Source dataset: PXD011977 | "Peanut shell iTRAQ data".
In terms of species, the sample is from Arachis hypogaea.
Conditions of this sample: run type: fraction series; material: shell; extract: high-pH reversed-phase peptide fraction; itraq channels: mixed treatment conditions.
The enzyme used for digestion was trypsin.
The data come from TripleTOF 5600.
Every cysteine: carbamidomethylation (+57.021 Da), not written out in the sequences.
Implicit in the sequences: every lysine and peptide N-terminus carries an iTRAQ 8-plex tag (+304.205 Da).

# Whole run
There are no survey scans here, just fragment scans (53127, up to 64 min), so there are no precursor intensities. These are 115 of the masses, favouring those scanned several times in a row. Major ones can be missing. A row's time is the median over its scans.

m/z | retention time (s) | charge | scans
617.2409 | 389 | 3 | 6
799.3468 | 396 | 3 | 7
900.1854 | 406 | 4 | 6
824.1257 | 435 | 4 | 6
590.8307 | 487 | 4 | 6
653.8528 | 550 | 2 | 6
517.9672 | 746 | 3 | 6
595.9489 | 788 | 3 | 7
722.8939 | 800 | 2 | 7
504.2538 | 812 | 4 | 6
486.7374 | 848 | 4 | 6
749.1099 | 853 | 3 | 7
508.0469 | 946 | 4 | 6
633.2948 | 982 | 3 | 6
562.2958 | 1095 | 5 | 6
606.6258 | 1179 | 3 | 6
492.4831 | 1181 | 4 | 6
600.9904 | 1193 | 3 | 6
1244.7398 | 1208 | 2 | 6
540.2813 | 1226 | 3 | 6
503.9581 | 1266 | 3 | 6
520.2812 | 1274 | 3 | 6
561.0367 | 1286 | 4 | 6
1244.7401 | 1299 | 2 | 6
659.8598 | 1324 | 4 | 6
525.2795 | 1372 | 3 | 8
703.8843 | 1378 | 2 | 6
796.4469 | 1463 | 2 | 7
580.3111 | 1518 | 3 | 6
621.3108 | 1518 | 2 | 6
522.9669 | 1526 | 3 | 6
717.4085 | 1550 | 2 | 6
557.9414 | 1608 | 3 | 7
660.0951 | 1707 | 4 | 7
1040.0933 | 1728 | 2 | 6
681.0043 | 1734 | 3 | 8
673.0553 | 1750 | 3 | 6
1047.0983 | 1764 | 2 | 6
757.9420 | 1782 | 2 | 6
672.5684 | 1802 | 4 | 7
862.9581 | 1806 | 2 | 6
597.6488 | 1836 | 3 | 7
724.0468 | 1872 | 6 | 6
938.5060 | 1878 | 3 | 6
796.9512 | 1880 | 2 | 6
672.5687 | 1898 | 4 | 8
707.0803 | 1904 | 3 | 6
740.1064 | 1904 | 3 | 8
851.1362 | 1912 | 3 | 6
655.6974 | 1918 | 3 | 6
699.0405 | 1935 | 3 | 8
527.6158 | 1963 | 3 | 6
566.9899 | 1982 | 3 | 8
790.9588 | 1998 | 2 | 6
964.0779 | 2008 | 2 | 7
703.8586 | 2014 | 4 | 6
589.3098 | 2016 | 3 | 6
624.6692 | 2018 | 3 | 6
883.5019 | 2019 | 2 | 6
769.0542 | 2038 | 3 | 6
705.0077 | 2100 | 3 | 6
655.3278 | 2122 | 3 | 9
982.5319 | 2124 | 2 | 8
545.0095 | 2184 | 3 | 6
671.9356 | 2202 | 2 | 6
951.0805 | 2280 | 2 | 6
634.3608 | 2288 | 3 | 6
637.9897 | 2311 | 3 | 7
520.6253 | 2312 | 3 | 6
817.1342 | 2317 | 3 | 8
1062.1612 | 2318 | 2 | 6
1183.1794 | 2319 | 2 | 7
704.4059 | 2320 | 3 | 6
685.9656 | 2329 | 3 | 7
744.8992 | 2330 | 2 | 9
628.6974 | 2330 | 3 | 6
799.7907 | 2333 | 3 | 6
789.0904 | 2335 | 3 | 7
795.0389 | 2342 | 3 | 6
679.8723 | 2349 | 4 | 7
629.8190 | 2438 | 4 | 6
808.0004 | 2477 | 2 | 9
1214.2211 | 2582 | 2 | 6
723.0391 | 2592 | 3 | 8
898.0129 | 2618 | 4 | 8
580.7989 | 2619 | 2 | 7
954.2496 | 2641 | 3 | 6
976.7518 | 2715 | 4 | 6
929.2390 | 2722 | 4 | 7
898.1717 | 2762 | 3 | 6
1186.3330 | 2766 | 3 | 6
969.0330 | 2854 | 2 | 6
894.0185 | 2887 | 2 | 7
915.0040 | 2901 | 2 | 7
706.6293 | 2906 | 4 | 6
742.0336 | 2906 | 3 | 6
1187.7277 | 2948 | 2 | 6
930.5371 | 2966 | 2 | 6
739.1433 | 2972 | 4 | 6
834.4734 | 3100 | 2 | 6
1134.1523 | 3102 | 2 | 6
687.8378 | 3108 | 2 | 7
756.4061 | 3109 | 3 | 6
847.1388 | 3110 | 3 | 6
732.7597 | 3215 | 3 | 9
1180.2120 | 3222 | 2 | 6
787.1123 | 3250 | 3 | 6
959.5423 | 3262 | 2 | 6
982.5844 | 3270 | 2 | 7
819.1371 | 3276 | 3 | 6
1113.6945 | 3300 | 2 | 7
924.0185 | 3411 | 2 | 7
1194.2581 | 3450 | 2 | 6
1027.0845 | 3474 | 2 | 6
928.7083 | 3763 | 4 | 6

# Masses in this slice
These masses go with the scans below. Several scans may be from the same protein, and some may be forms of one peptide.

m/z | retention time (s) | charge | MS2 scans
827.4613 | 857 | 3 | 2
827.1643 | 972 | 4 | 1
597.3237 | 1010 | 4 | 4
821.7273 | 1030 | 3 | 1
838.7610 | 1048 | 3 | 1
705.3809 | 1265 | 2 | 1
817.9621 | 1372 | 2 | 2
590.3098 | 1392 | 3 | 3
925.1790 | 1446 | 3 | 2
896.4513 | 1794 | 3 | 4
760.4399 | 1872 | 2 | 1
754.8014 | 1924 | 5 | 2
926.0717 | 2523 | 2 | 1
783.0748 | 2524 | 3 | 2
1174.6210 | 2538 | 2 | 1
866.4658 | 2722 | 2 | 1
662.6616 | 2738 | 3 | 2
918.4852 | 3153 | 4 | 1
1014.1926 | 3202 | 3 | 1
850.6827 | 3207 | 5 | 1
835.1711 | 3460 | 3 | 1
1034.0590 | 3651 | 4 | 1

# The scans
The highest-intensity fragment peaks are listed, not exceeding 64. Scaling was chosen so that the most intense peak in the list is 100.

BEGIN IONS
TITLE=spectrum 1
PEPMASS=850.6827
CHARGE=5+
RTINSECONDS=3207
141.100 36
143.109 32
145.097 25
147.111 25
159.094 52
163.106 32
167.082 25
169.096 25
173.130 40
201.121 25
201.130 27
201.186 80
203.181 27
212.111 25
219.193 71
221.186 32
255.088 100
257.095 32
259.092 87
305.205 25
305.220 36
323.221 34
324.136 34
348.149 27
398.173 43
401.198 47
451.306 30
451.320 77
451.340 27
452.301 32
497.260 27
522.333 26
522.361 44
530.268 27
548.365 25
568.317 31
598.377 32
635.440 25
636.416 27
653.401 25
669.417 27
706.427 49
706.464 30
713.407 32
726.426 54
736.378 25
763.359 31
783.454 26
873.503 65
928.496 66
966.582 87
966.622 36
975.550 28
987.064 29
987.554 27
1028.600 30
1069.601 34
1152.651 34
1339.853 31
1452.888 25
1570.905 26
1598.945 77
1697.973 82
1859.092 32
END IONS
Best candidate: KTAELATQFFINPATSQPNVSGLILAGSADFK
Confidence: fairly confident, 90%
Other contenders: none close
Fragment ions:
| m/z | ion |
|---|---|
| 451.32 | y(1) |
| 598.38 | y(2) |
| 653.40 | b(7)-H2O 2+ |
| 713.41 | y(3) |
| 726.43 | b(8) 2+ |
| 873.50 | b(10) 2+ |
| 928.50 | y(6) |
| 987.06 | b(12) 2+ |
| 1598.95 | b(9) |
| 1859.09 | b(11) |

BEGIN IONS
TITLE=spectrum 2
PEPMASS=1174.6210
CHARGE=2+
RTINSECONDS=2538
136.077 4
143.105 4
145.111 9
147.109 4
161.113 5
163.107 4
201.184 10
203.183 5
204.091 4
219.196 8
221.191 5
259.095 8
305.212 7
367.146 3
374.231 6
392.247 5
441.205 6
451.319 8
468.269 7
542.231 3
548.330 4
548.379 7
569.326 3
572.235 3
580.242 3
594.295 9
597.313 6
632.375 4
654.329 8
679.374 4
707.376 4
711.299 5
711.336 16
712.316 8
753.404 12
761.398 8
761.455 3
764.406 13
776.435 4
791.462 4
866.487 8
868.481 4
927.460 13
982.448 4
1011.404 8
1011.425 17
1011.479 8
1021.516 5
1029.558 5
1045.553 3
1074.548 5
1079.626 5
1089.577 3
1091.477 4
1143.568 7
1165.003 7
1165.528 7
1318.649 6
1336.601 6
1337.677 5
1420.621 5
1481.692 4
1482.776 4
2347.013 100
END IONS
Best candidate: YEGVLYNINTDESSIGLR selected as M+1
Confidence: fairly confident, 85%
Other contenders: none close
Fragment ions:
| m/z | ion |
|---|---|
| 136.08 | immonium Y |
| 305.21 | intact tag |
| 468.27 | b(1) |
| 569.33 | a(2) |
| 594.30 | y(11)-NH3 2+ |
| 597.31 | b(2) |
| 632.38 | y(6) |
| 654.33 | b(3) |
| 753.40 | b(4) |
| 761.40 | y(7) |
| 866.49 | b(5) |
| 1029.56 | b(6) |
| 1143.57 | b(7) |
| 1318.65 | y(12) |
| 1481.69 | y(13) |

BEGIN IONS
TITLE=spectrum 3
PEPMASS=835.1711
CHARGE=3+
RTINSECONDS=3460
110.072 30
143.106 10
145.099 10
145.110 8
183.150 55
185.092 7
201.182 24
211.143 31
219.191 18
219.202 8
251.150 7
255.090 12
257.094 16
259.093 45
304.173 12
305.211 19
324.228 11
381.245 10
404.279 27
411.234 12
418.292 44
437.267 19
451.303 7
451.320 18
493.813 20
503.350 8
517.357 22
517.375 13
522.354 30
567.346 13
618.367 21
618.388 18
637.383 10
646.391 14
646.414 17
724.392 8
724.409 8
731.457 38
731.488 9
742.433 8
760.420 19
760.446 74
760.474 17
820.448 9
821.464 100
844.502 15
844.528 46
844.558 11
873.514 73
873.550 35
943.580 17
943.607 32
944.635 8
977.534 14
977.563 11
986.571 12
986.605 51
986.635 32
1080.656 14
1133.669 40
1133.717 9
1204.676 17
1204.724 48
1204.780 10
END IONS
Best candidate: LVNEILIEPCQVPSRK
Confidence: leaning, 65%
Other contenders: none close
Fragment ions:
| m/z | ion |
|---|---|
| 305.21 | intact tag |
| 418.29 | b(1) |
| 437.27 | y(5)-NH3 2+ |
| 451.32 | y(1) |
| 517.36 | b(2) |
| 742.43 | b(4)-H2O |
| 760.45 | b(4) |
| 873.55 | b(5) |
| 986.61 | b(6) |

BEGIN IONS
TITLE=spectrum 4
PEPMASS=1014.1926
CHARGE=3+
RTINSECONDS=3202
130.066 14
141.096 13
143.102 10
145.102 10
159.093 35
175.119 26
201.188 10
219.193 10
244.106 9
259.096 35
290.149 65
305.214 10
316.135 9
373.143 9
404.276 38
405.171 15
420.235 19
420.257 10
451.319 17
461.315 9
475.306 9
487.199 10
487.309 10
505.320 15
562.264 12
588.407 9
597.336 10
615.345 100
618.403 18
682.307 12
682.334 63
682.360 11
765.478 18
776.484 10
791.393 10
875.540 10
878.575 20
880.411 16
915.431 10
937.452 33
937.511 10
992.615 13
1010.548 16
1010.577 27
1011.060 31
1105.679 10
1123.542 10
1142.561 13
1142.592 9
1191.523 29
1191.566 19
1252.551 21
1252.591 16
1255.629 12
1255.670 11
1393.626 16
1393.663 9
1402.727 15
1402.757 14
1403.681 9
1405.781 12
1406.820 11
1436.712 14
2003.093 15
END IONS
Best candidate: DFDPTGWELALVTTPSTDISSVNDR
Confidence: fairly confident, 90%
Other contenders: none close
Fragment ions:
| m/z | ion |
|---|---|
| 159.09 | immonium W |
| 175.12 | y(1) |
| 290.15 | y(2) |
| 305.21 | intact tag |
| 420.24 | b(1) |
| 682.33 | b(3) |
| 937.45 | b(6) |
| 1123.54 | b(7) |
| 1252.59 | b(8) |
| 1436.71 | b(10) |

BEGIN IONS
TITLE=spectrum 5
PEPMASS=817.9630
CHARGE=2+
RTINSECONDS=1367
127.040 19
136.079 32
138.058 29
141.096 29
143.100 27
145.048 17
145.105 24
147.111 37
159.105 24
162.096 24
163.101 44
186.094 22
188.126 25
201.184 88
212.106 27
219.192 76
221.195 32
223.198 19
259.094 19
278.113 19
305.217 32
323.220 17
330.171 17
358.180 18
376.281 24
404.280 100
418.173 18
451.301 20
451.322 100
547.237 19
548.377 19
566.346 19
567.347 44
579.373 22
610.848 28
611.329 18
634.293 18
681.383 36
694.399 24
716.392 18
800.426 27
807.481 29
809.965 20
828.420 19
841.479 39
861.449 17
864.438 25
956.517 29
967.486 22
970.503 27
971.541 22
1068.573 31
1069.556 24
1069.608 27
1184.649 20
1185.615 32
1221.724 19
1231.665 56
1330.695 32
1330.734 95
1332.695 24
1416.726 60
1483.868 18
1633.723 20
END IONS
Best candidate: VYNFQLDK
Confidence: fairly confident, 85%
Other contenders: none close
Fragment ions:
| m/z | ion |
|---|---|
| 376.28 | a(1) |
| 404.28 | b(1) |
| 451.32 | y(1) |
| 566.35 | y(2) |
| 567.35 | b(2) |
| 681.38 | b(3) |
| 807.48 | y(4) |
| 956.52 | b(5) |
| 1069.61 | b(6) |
| 1184.65 | b(7) |
| 1231.67 | y(7) |

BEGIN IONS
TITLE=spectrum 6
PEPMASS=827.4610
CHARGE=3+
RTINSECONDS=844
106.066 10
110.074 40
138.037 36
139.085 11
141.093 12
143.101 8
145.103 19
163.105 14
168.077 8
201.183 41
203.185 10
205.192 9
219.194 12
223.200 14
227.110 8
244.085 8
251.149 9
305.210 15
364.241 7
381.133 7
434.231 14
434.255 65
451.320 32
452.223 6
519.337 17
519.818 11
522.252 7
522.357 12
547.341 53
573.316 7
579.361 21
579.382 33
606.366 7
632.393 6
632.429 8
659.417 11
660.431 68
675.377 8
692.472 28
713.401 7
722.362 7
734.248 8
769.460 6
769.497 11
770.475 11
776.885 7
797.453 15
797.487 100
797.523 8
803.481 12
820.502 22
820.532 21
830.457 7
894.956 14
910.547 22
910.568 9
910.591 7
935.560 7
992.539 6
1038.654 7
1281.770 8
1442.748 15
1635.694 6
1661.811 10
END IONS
Best candidate: ELITEGQGWNINELQK
Confidence: leaning, 80%
Other contenders: none close
Fragment ions:
| m/z | ion |
|---|---|
| 434.26 | b(1) |
| 451.32 | y(1) |
| 519.34 | a(2) |
| 547.34 | b(2) |
| 573.32 | y(7)-NH3 2+ |
| 579.38 | y(2) |
| 632.43 | a(3) |
| 660.43 | b(3) |
| 692.47 | y(3) |
| 803.48 | y(4)-H2O |
| 935.56 | y(5) |

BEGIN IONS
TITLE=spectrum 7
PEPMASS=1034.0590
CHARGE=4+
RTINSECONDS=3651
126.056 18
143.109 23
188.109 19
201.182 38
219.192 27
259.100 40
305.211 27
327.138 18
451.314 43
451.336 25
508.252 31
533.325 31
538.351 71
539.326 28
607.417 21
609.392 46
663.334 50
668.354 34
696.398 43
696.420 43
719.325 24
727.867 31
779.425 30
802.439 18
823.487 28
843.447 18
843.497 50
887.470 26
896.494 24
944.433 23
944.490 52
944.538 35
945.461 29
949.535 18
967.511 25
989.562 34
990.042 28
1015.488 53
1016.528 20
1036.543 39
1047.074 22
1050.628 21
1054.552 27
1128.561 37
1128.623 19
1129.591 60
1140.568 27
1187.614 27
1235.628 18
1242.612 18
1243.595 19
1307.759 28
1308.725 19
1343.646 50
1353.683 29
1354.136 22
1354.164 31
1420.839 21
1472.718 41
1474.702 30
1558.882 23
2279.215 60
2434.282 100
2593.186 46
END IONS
Best candidate: YAEFEALNTEILGVSVDSVFSHLAWVQTDRK
Confidence: fairly confident, 90%
Other contenders: none close
Fragment ions:
| m/z | ion |
|---|---|
| 305.21 | intact tag |
| 451.31 | y(1) |
| 607.42 | y(2) |
| 668.35 | b(3) |
| 823.49 | y(4) |
| 896.49 | y(12) 2+ |
| 989.56 | y(14) 2+ |
| 1015.49 | b(6) |
| 1047.07 | y(15) 2+ |
| 1050.63 | y(6) |
| 1242.61 | b(8) |
| 1307.76 | y(8) |
| 1420.84 | y(9) |
| 1472.72 | b(10) |
| 2279.22 | y(17) |

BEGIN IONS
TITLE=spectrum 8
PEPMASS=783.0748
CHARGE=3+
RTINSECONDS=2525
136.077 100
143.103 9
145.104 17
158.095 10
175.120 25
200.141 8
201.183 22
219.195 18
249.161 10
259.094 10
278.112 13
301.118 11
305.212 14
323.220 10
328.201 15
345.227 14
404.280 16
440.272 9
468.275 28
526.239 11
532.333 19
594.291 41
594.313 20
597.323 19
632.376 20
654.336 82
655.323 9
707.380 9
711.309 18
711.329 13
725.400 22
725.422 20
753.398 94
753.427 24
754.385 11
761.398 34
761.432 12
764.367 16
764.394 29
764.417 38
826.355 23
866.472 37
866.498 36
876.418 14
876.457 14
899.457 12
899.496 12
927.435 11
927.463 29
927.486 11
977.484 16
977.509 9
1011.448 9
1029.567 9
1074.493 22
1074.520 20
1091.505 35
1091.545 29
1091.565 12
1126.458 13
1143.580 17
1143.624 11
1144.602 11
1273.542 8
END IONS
Best candidate: YEGVLYNINTDESSIGLR
Confidence: confident, 99%
Other contenders: none close
Fragment ions:
| m/z | ion |
|---|---|
| 136.08 | immonium Y |
| 158.10 | y(1)-NH3 |
| 175.12 | y(1) |
| 305.21 | intact tag |
| 328.20 | y(3)-NH3 |
| 345.23 | y(3) |
| 440.27 | a(1) |
| 468.28 | b(1) |
| 594.29 | y(11)-NH3 2+ |
| 597.32 | b(2) |
| 632.38 | y(6) |
| 654.34 | b(3) |
| 725.42 | a(4) |
| 753.40 | b(4) |
| 761.43 | y(7) |
| 866.50 | b(5) |
| 876.46 | y(8) |
| 977.48 | y(9) |
| 1029.57 | b(6) |
| 1074.49 | y(10)-NH3 |
| 1091.55 | y(10) |
| 1143.58 | b(7) |

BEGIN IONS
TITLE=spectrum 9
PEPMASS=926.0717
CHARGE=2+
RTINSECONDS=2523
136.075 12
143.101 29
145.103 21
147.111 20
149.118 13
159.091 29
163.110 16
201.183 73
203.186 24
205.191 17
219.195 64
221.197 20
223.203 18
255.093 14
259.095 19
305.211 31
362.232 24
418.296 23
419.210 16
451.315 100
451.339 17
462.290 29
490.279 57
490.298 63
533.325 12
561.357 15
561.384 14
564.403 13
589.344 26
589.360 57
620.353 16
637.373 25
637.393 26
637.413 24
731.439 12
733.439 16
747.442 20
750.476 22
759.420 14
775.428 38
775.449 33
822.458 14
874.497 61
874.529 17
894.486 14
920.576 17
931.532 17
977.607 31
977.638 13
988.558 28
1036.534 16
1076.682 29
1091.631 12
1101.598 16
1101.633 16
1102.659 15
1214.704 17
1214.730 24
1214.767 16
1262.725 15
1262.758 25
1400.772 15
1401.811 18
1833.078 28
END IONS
Best candidate: GQVWVGGLLWK
Confidence: confident, 99%
Other contenders: none close
Fragment ions:
| m/z | ion |
|---|---|
| 159.09 | immonium W |
| 305.21 | intact tag |
| 362.23 | b(1) |
| 451.32 | y(1) |
| 462.29 | a(2) |
| 490.30 | b(2) |
| 561.36 | a(3) |
| 589.36 | b(3) |
| 637.39 | y(2) |
| 747.44 | a(4) |
| 750.48 | y(3) |
| 775.45 | b(4) |
| 874.50 | b(5) |
| 920.58 | y(5) |
| 931.53 | b(6) |
| 977.61 | y(6) |
| 988.56 | b(7) |
| 1076.68 | y(7) |
| 1101.63 | b(8) |
| 1214.73 | b(9) |
| 1262.76 | y(8) |
| 1400.77 | b(10) |

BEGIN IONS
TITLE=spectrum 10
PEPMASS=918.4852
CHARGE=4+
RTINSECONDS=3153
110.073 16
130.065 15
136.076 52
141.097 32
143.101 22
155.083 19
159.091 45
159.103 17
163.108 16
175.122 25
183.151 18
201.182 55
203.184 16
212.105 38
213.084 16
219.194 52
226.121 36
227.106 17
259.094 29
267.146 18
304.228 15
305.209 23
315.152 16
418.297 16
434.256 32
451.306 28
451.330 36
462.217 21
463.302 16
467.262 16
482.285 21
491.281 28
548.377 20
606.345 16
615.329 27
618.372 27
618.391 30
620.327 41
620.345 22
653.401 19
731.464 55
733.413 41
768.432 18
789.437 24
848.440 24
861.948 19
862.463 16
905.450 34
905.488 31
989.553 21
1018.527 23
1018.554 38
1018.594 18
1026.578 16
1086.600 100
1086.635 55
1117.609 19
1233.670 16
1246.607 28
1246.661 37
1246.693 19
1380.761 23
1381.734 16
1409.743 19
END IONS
Best candidate: WEIN[Deamidated]GLVEYVTGGPQPGGMFFPVTHGIHAVR
Confidence: confident, 99%
Other contenders: none close
Fragment ions:
| m/z | ion |
|---|---|
| 110.07 | immonium H |
| 136.08 | immonium Y |
| 159.09 | immonium W |
| 175.12 | y(1) |
| 305.21 | intact tag |
| 463.30 | a(1) |
| 482.29 | y(4) |
| 491.28 | b(1) |
| 620.33 | b(2) |
| 733.41 | b(3) |
| 789.44 | y(7) |
| 848.44 | b(4) |
| 861.95 | y(16) 2+ |
| 905.45 | b(5) |
| 989.55 | y(9) |
| 1018.55 | b(6) |
| 1086.60 | y(10) |
| 1117.61 | b(7) |
| 1233.67 | y(11) |
| 1246.66 | b(8) |
| 1380.76 | y(12) |
| 1409.74 | b(9) |

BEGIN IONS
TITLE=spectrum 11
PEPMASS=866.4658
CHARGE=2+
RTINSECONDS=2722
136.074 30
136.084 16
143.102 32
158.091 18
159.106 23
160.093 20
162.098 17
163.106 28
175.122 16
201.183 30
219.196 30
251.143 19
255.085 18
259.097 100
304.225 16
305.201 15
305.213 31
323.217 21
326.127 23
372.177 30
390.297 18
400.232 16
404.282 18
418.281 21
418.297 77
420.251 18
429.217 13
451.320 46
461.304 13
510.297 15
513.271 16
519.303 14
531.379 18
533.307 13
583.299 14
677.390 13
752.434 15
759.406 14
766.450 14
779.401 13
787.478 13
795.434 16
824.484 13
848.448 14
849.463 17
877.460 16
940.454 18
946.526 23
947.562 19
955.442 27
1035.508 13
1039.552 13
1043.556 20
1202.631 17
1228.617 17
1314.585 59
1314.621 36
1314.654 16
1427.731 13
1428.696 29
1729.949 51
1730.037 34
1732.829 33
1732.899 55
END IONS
Best candidate: unknown

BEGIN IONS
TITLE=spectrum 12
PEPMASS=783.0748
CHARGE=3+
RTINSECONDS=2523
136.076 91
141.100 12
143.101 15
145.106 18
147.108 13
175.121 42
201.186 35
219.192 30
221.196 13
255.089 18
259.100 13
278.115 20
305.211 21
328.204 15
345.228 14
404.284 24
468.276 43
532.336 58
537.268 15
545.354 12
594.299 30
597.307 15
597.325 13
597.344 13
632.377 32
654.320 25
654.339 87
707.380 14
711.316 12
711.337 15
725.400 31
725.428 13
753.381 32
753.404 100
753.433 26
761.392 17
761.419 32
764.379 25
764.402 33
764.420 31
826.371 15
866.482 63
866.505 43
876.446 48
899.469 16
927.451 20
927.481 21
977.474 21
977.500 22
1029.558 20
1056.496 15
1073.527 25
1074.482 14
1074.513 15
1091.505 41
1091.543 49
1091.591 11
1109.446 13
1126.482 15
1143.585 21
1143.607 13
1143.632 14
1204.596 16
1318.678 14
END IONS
Same precursor as scan 8 and at about the same time. Shared peaks include scan 8's b(6), y(1), y(3), y(6), y(7), y(8), y(9) and y(10).
Best candidate: YEGVLYNINTDESSIGLR
Confidence: confident, 99%
Other contenders: none close
Fragment ions:
| m/z | ion |
|---|---|
| 136.08 | immonium Y |
| 175.12 | y(1) |
| 278.12 | internal YN |
| 328.20 | y(3)-NH3 |
| 345.23 | y(3) |
| 468.28 | b(1) |
| 537.27 | y(10)-H2O 2+ |
| 545.35 | y(5) |
| 594.30 | y(11)-NH3 2+ |
| 597.33 | b(2) |
| 632.38 | y(6) |
| 654.34 | b(3) |
| 753.40 | b(4) |
| 761.42 | y(7) |
| 866.48 | b(5) |
| 876.45 | y(8) |
| 977.50 | y(9) |
| 1029.56 | b(6) |
| 1073.53 | y(10)-H2O |
| 1074.51 | y(10)-NH3 |
| 1091.54 | y(10) |
| 1143.61 | b(7) |
| 1204.60 | y(11) |
| 1318.68 | y(12) |

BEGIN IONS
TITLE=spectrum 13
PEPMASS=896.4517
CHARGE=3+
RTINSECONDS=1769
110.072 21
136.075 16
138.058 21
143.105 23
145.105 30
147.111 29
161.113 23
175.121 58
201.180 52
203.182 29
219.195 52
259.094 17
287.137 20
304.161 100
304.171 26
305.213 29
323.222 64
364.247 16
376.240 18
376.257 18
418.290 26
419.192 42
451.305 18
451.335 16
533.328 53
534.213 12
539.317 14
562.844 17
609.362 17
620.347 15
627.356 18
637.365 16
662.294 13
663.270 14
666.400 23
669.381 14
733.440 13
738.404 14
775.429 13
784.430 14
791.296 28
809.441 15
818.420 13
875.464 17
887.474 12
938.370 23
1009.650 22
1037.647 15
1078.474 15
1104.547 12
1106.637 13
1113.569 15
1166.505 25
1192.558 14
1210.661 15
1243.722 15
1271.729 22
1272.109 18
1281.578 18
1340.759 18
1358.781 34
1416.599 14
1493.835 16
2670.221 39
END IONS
Best candidate: none found

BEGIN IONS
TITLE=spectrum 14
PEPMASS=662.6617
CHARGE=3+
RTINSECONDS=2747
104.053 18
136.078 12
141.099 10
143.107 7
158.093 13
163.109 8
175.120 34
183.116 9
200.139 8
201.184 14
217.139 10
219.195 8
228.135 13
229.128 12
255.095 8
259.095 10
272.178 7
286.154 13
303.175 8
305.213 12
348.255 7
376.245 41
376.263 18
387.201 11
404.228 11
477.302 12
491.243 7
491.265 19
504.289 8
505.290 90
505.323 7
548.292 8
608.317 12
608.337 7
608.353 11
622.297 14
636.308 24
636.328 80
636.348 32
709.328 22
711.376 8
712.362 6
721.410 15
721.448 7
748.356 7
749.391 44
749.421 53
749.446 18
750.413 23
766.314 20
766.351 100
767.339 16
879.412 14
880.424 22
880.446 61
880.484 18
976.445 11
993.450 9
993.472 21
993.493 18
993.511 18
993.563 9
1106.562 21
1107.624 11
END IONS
Best candidate: AEMLMLNIGSMSTGAR
Confidence: confident, 99%
Other contenders: none close
Fragment ions:
| m/z | ion |
|---|---|
| 104.05 | immonium M |
| 158.09 | y(1)-NH3 |
| 175.12 | y(1) |
| 200.14 | internal LN-CO |
| 228.14 | internal LN |
| 229.13 | y(2)-NH3 |
| 286.15 | y(3)-NH3 |
| 303.18 | y(3) |
| 305.21 | intact tag |
| 348.26 | a(1) |
| 376.25 | b(1) |
| 387.20 | y(4)-NH3 |
| 404.23 | y(4) |
| 477.30 | a(2) |
| 491.27 | y(5) |
| 505.29 | b(2) |
| 608.34 | a(3) |
| 622.30 | y(6) |
| 636.33 | b(3) |
| 709.33 | y(7) |
| 749.42 | b(4) |
| 766.35 | y(8) |
| 880.45 | b(5) |
| 976.45 | y(10)-NH3 |
| 993.47 | y(10) |
| 993.51 | prec 2+ |
| 1106.56 | y(11) |

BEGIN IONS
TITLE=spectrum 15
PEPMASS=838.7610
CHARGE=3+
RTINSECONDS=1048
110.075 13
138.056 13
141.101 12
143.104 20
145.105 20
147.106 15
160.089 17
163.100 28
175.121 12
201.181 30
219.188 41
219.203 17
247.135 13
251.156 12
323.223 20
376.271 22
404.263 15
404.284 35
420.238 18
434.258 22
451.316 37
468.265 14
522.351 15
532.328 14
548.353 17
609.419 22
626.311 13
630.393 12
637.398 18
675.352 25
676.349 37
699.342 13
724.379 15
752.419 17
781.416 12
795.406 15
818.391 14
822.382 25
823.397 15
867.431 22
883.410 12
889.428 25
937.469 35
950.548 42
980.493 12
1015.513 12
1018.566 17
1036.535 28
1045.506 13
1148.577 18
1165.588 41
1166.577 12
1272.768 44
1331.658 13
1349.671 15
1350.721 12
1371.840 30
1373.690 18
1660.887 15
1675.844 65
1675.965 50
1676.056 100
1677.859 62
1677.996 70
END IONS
Best candidate: ENQFNVEPGNTLDDDAK
Confidence: confident, 99%
Other contenders: none close
Fragment ions:
| m/z | ion |
|---|---|
| 434.26 | b(1) |
| 451.32 | y(1) |
| 522.35 | y(2) |
| 675.35 | y(10) 2+ |
| 676.35 | b(3) |
| 752.42 | y(4) |
| 867.43 | y(5) |
| 937.47 | b(5) |
| 1036.54 | b(6) |
| 1165.59 | b(7) |
| 1331.66 | y(10)-H2O |
| 1349.67 | y(10) |

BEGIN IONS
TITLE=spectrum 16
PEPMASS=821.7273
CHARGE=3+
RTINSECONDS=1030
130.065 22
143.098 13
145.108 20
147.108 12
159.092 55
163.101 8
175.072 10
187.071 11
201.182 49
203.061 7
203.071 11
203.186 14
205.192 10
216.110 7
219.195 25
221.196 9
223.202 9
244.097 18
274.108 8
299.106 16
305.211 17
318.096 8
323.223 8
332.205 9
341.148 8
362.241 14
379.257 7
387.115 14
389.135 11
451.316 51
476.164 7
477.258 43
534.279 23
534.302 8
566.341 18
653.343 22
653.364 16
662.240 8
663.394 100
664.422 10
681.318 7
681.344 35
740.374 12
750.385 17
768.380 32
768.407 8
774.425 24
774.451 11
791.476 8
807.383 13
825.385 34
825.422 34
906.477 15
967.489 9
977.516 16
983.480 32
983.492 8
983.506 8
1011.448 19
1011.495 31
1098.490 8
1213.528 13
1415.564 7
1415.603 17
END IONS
Best candidate: GDGFSGWSDSDAADQPDK
Confidence: confident, 99%
Other contenders: none close
Fragment ions:
| m/z | ion |
|---|---|
| 159.09 | immonium W |
| 187.07 | internal DA |
| 305.21 | intact tag |
| 332.21 | y(3) 2+ |
| 451.32 | y(1) |
| 477.26 | b(2) |
| 534.28 | b(3) |
| 566.34 | y(2) |
| 663.39 | y(3) |
| 681.34 | b(4) |
| 768.38 | b(5) |
| 774.43 | y(4)-NH3 |
| 807.38 | b(6)-H2O |
| 906.48 | y(5) |
| 977.52 | y(6) |
| 983.48 | a(7) |
| 1011.50 | b(7) |
| 1213.53 | b(9) |
| 1415.60 | b(11) |

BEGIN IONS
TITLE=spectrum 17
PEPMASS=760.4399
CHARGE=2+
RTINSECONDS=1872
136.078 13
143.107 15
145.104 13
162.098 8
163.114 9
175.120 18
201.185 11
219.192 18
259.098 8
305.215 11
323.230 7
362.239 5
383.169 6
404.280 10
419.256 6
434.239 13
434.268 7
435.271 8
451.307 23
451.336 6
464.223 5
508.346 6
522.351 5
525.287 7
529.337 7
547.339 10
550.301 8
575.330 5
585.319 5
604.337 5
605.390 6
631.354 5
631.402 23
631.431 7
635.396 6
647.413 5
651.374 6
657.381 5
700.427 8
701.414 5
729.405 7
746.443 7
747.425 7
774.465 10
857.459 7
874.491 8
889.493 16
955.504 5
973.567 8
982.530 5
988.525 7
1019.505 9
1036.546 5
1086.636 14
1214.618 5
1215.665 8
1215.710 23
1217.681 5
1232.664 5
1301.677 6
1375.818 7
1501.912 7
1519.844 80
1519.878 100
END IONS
Best candidate: ELVQN[Deamidated]MLVLR
Confidence: confident, 99%
Other contenders: none close
Fragment ions:
| m/z | ion |
|---|---|
| 175.12 | y(1) |
| 305.22 | intact tag |
| 529.34 | b(2)-H2O |
| 547.34 | b(2) |
| 631.40 | y(5) |
| 729.41 | y(6)-NH3 |
| 774.47 | b(4) |
| 857.46 | y(7)-NH3 |
| 874.49 | y(7) |
| 889.49 | b(5) |
| 973.57 | y(8) |
| 1086.64 | y(9) |
| 1215.67 | b(8)-NH3 |
| 1232.66 | b(8) |
| 1519.88 | prec |

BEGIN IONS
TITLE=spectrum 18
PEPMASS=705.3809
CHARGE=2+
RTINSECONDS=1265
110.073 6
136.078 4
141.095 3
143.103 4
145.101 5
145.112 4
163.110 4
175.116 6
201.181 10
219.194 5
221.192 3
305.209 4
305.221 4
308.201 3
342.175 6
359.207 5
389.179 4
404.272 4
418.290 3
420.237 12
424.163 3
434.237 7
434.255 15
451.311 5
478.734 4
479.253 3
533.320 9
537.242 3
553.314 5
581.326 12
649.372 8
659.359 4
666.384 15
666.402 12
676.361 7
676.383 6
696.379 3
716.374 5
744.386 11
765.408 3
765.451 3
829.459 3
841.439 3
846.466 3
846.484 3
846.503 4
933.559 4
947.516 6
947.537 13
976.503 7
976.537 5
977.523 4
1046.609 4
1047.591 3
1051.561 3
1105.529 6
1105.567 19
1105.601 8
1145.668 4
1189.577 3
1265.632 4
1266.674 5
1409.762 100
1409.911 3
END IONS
Best candidate: EFYPPLPSR
Confidence: confident, 99%
Other contenders: none close
Fragment ions:
| m/z | ion |
|---|---|
| 136.08 | immonium Y |
| 175.12 | y(1) |
| 342.18 | y(3)-NH3 |
| 359.21 | y(3) |
| 434.26 | b(1) |
| 581.33 | b(2) |
| 649.37 | y(6)-NH3 |
| 666.40 | y(6) |
| 696.38 | prec-H2O 2+ |
| 744.39 | b(3) |
| 829.46 | y(7) |
| 841.44 | b(4) |
| 976.54 | y(8) |
| 1051.56 | b(6) |

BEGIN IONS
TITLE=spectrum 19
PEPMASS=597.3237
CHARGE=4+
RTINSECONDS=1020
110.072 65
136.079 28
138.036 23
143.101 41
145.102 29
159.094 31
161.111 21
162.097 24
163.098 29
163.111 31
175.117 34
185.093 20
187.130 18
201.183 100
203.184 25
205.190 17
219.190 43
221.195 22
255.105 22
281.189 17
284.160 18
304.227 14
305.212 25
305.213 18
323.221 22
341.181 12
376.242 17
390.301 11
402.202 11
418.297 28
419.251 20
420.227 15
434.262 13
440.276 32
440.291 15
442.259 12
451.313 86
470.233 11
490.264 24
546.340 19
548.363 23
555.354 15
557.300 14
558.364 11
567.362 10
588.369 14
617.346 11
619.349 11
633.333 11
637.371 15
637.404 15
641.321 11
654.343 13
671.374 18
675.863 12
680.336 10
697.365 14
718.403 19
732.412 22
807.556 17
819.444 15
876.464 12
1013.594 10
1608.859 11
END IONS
Best candidate: unassigned

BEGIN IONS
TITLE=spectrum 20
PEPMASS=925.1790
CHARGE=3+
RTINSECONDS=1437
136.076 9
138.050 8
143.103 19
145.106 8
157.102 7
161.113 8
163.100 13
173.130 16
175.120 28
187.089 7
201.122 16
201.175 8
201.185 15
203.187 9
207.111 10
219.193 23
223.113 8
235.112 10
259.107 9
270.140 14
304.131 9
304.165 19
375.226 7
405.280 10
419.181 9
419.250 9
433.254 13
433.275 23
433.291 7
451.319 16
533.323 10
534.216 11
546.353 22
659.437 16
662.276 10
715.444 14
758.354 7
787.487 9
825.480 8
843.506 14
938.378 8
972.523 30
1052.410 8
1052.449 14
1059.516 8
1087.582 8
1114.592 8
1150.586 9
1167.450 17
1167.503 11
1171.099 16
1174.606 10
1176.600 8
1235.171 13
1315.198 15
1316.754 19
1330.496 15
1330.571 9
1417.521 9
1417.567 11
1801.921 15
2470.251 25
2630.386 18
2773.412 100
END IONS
Best candidate: QILQNLRGENESDEQGAIVTVR
Confidence: confident, 99%
Other contenders: none close
Fragment ions:
| m/z | ion |
|---|---|
| 175.12 | y(1) |
| 405.28 | a(1) |
| 433.28 | b(1) |
| 546.35 | b(2) |
| 659.44 | b(3) |
| 715.44 | y(7) |
| 787.49 | b(4) |
| 825.48 | y(8)-H2O |
| 843.51 | y(8) |
| 1087.58 | y(10) |
| 1150.59 | b(18) 2+ |
| 1171.10 | y(21) 2+ |
| 1174.61 | y(11) |
| 1801.92 | b(13) |

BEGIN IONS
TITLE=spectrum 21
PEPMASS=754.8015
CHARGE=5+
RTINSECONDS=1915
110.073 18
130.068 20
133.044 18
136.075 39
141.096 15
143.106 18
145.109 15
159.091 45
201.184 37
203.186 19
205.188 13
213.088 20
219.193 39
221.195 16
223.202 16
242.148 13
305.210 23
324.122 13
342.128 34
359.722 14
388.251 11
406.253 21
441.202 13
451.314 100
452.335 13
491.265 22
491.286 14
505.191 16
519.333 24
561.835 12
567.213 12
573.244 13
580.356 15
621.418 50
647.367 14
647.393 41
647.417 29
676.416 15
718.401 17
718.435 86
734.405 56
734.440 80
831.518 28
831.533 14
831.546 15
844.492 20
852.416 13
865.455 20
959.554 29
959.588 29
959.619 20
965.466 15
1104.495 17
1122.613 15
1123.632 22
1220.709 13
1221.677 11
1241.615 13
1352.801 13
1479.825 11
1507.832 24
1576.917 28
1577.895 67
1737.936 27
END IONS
Best candidate: TLQALQYVQENPDEVCPAGWKPGEK
Confidence: fairly confident, 90%
Other contenders: none close
Fragment ions:
| m/z | ion |
|---|---|
| 136.08 | immonium Y |
| 159.09 | immonium W |
| 305.21 | intact tag |
| 342.13 | internal PDE |
| 406.25 | b(1) |
| 451.31 | y(1) |
| 519.33 | b(2) |
| 580.36 | y(2) |
| 647.39 | b(3) |
| 718.44 | b(4) |
| 734.44 | y(4) |
| 831.52 | b(5) |
| 844.49 | internal PAGWK |
| 959.59 | b(6) |
| 1352.80 | y(6) |
| 1577.90 | y(9) |
| 1737.94 | y(10) |

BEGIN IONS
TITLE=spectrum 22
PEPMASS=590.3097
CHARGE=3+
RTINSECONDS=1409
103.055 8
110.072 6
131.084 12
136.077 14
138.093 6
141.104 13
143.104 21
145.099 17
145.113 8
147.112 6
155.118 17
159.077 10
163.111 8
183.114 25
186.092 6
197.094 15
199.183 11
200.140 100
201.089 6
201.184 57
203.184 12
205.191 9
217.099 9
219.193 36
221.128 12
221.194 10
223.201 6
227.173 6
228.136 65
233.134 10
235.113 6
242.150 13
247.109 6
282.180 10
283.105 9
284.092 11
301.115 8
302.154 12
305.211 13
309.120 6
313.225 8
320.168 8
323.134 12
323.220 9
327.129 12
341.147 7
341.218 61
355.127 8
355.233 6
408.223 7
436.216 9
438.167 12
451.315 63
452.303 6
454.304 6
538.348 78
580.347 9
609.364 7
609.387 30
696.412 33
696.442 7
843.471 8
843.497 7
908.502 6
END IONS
Best candidate: no peptide assigned

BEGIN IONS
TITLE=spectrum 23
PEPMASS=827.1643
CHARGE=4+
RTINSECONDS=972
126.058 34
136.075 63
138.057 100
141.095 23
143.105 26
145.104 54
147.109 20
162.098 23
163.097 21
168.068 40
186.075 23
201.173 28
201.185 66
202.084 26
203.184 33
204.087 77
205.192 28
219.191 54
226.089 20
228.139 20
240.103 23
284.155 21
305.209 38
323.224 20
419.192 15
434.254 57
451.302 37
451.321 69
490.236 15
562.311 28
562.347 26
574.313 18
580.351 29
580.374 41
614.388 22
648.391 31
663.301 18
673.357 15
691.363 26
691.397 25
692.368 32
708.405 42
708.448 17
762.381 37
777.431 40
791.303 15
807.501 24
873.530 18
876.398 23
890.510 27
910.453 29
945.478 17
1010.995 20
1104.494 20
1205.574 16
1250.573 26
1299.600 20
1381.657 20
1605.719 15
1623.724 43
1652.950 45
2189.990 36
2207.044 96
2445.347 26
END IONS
Best candidate: EQEANQSNFRDPVSNADYEVQEK
Confidence: confident, 99%
Other contenders: none close
Fragment ions:
| m/z | ion |
|---|---|
| 136.08 | immonium Y |
| 434.25 | b(1) |
| 451.32 | y(1) |
| 562.31 | b(2) |
| 562.35 | y(2)-H2O |
| 580.35 | y(2) |
| 673.36 | b(3)-H2O |
| 691.36 | b(3) |
| 691.40 | y(3)-NH3 |
| 762.38 | b(4) |
| 807.50 | y(4) |
| 910.45 | b(13) 2+ |
| 1011.00 | b(15) 2+ |
| 1205.57 | b(8) |
| 1299.60 | b(20) 2+ |
| 2189.99 | b(17)-NH3 |
| 2207.04 | b(17) |

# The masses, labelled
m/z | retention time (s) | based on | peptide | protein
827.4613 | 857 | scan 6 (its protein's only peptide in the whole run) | ELITEGQGWNINELQK (uncertain) | CCHC-type domain-containing protein (A0A445AE57), if the peptide is right (rests on one peptide)
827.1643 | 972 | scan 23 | EQEANQSNFRDPVSNADYEVQEK | a variant or close relative of eRF1/Pelota-like N-terminal domain-containing protein (A0A445CT80)
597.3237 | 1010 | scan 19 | unknown | -
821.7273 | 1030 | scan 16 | GDGFSGWSDSDAADQPDK | SLH domain-containing protein (A0A444YXI4)
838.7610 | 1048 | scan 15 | ENQFNVEPGNTLDDDAK | SLH domain-containing protein (A0A444YXI4)
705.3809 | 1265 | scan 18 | EFYPPLPSR | DUF642 domain-containing protein (A0A444Y1E4)
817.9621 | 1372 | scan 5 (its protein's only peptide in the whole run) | VYNFQLDK | Ubiquitin-like domain-containing protein (A0A444YG33) (rests on one peptide)
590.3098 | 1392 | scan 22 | unknown | -
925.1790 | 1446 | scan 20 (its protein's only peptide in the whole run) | QILQNLRGENESDEQGAIVTVR | Cupin type-1 domain-containing protein (A0A444YLX0) (rests on one peptide)
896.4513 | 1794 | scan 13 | unknown | -
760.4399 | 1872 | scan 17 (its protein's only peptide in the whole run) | ELVQN[Deamidated]MLVLR | Glucose-6-phosphate 1-dehydrogenase (A0A445EUJ0) (rests on one peptide)
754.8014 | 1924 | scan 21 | TLQALQYVQENPDEVCPAGWKPGEK | thioredoxin-dependent peroxiredoxin (A0A445E7Y2)
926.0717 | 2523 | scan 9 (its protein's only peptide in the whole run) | GQVWVGGLLWK | Selenium-binding protein (A0A445AAR7) (rests on one peptide)
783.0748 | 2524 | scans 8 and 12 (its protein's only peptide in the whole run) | YEGVLYNINTDESSIGLR | Protein decapping 5 (A0A444ZN50) (rests on one peptide)
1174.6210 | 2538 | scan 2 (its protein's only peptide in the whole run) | YEGVLYNINTDESSIGLR selected as M+1 | Protein decapping 5 (A0A444ZN50) (rests on one peptide)
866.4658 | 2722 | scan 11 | unknown | -
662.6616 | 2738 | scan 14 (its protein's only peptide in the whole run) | AEMLMLNIGSMSTGAR | protein-synthesizing GTPase (A0A445D960) (rests on one peptide)
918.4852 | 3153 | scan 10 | WEIN[Deamidated]GLVEYVTGGPQPGGMFFPVTHGIHAVR | DUF642 domain-containing protein (A0A444Y1E4)
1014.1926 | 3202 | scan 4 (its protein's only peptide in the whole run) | DFDPTGWELALVTTPSTDISSVNDR | ENTH domain-containing protein (A0A444ZSD6) (rests on one peptide)
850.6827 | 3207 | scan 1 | KTAELATQFFINPATSQPNVSGLILAGSADFK | eRF1/Pelota-like N-terminal domain-containing protein (A0A445CT80)
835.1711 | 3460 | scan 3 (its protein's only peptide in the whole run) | LVNEILIEPCQVPSRK (uncertain) | AP2/ERF domain-containing protein (A0A444Z8D0), if the peptide is right (rests on one peptide)
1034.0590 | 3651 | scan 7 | YAEFEALNTEILGVSVDSVFSHLAWVQTDRK | thioredoxin-dependent peroxiredoxin (A0A445E7Y2)

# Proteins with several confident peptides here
- Scans 1 and 23: 2 peptides of eRF1/Pelota-like N-terminal domain-containing protein (Ahy_A06g029360, A0A445CT80) or of its close relatives.
- Scans 7 and 21: 2 peptides of thioredoxin-dependent peroxiredoxin (Ahy_A02g005667, A0A445E7Y2). These scans cover residues 132-162 and 228-252 of its 268 residues.
- Scans 10 and 18: 2 peptides of DUF642 domain-containing protein (Ahy_B08g091074, A0A444Y1E4). These scans cover residues 60-90 and 186-194 of its 367 residues.
- Scans 15 and 16: 2 peptides of SLH domain-containing protein (Ahy_B05g073956, A0A444YXI4). These scans cover residues 68-85 and 277-293 of its 950 residues.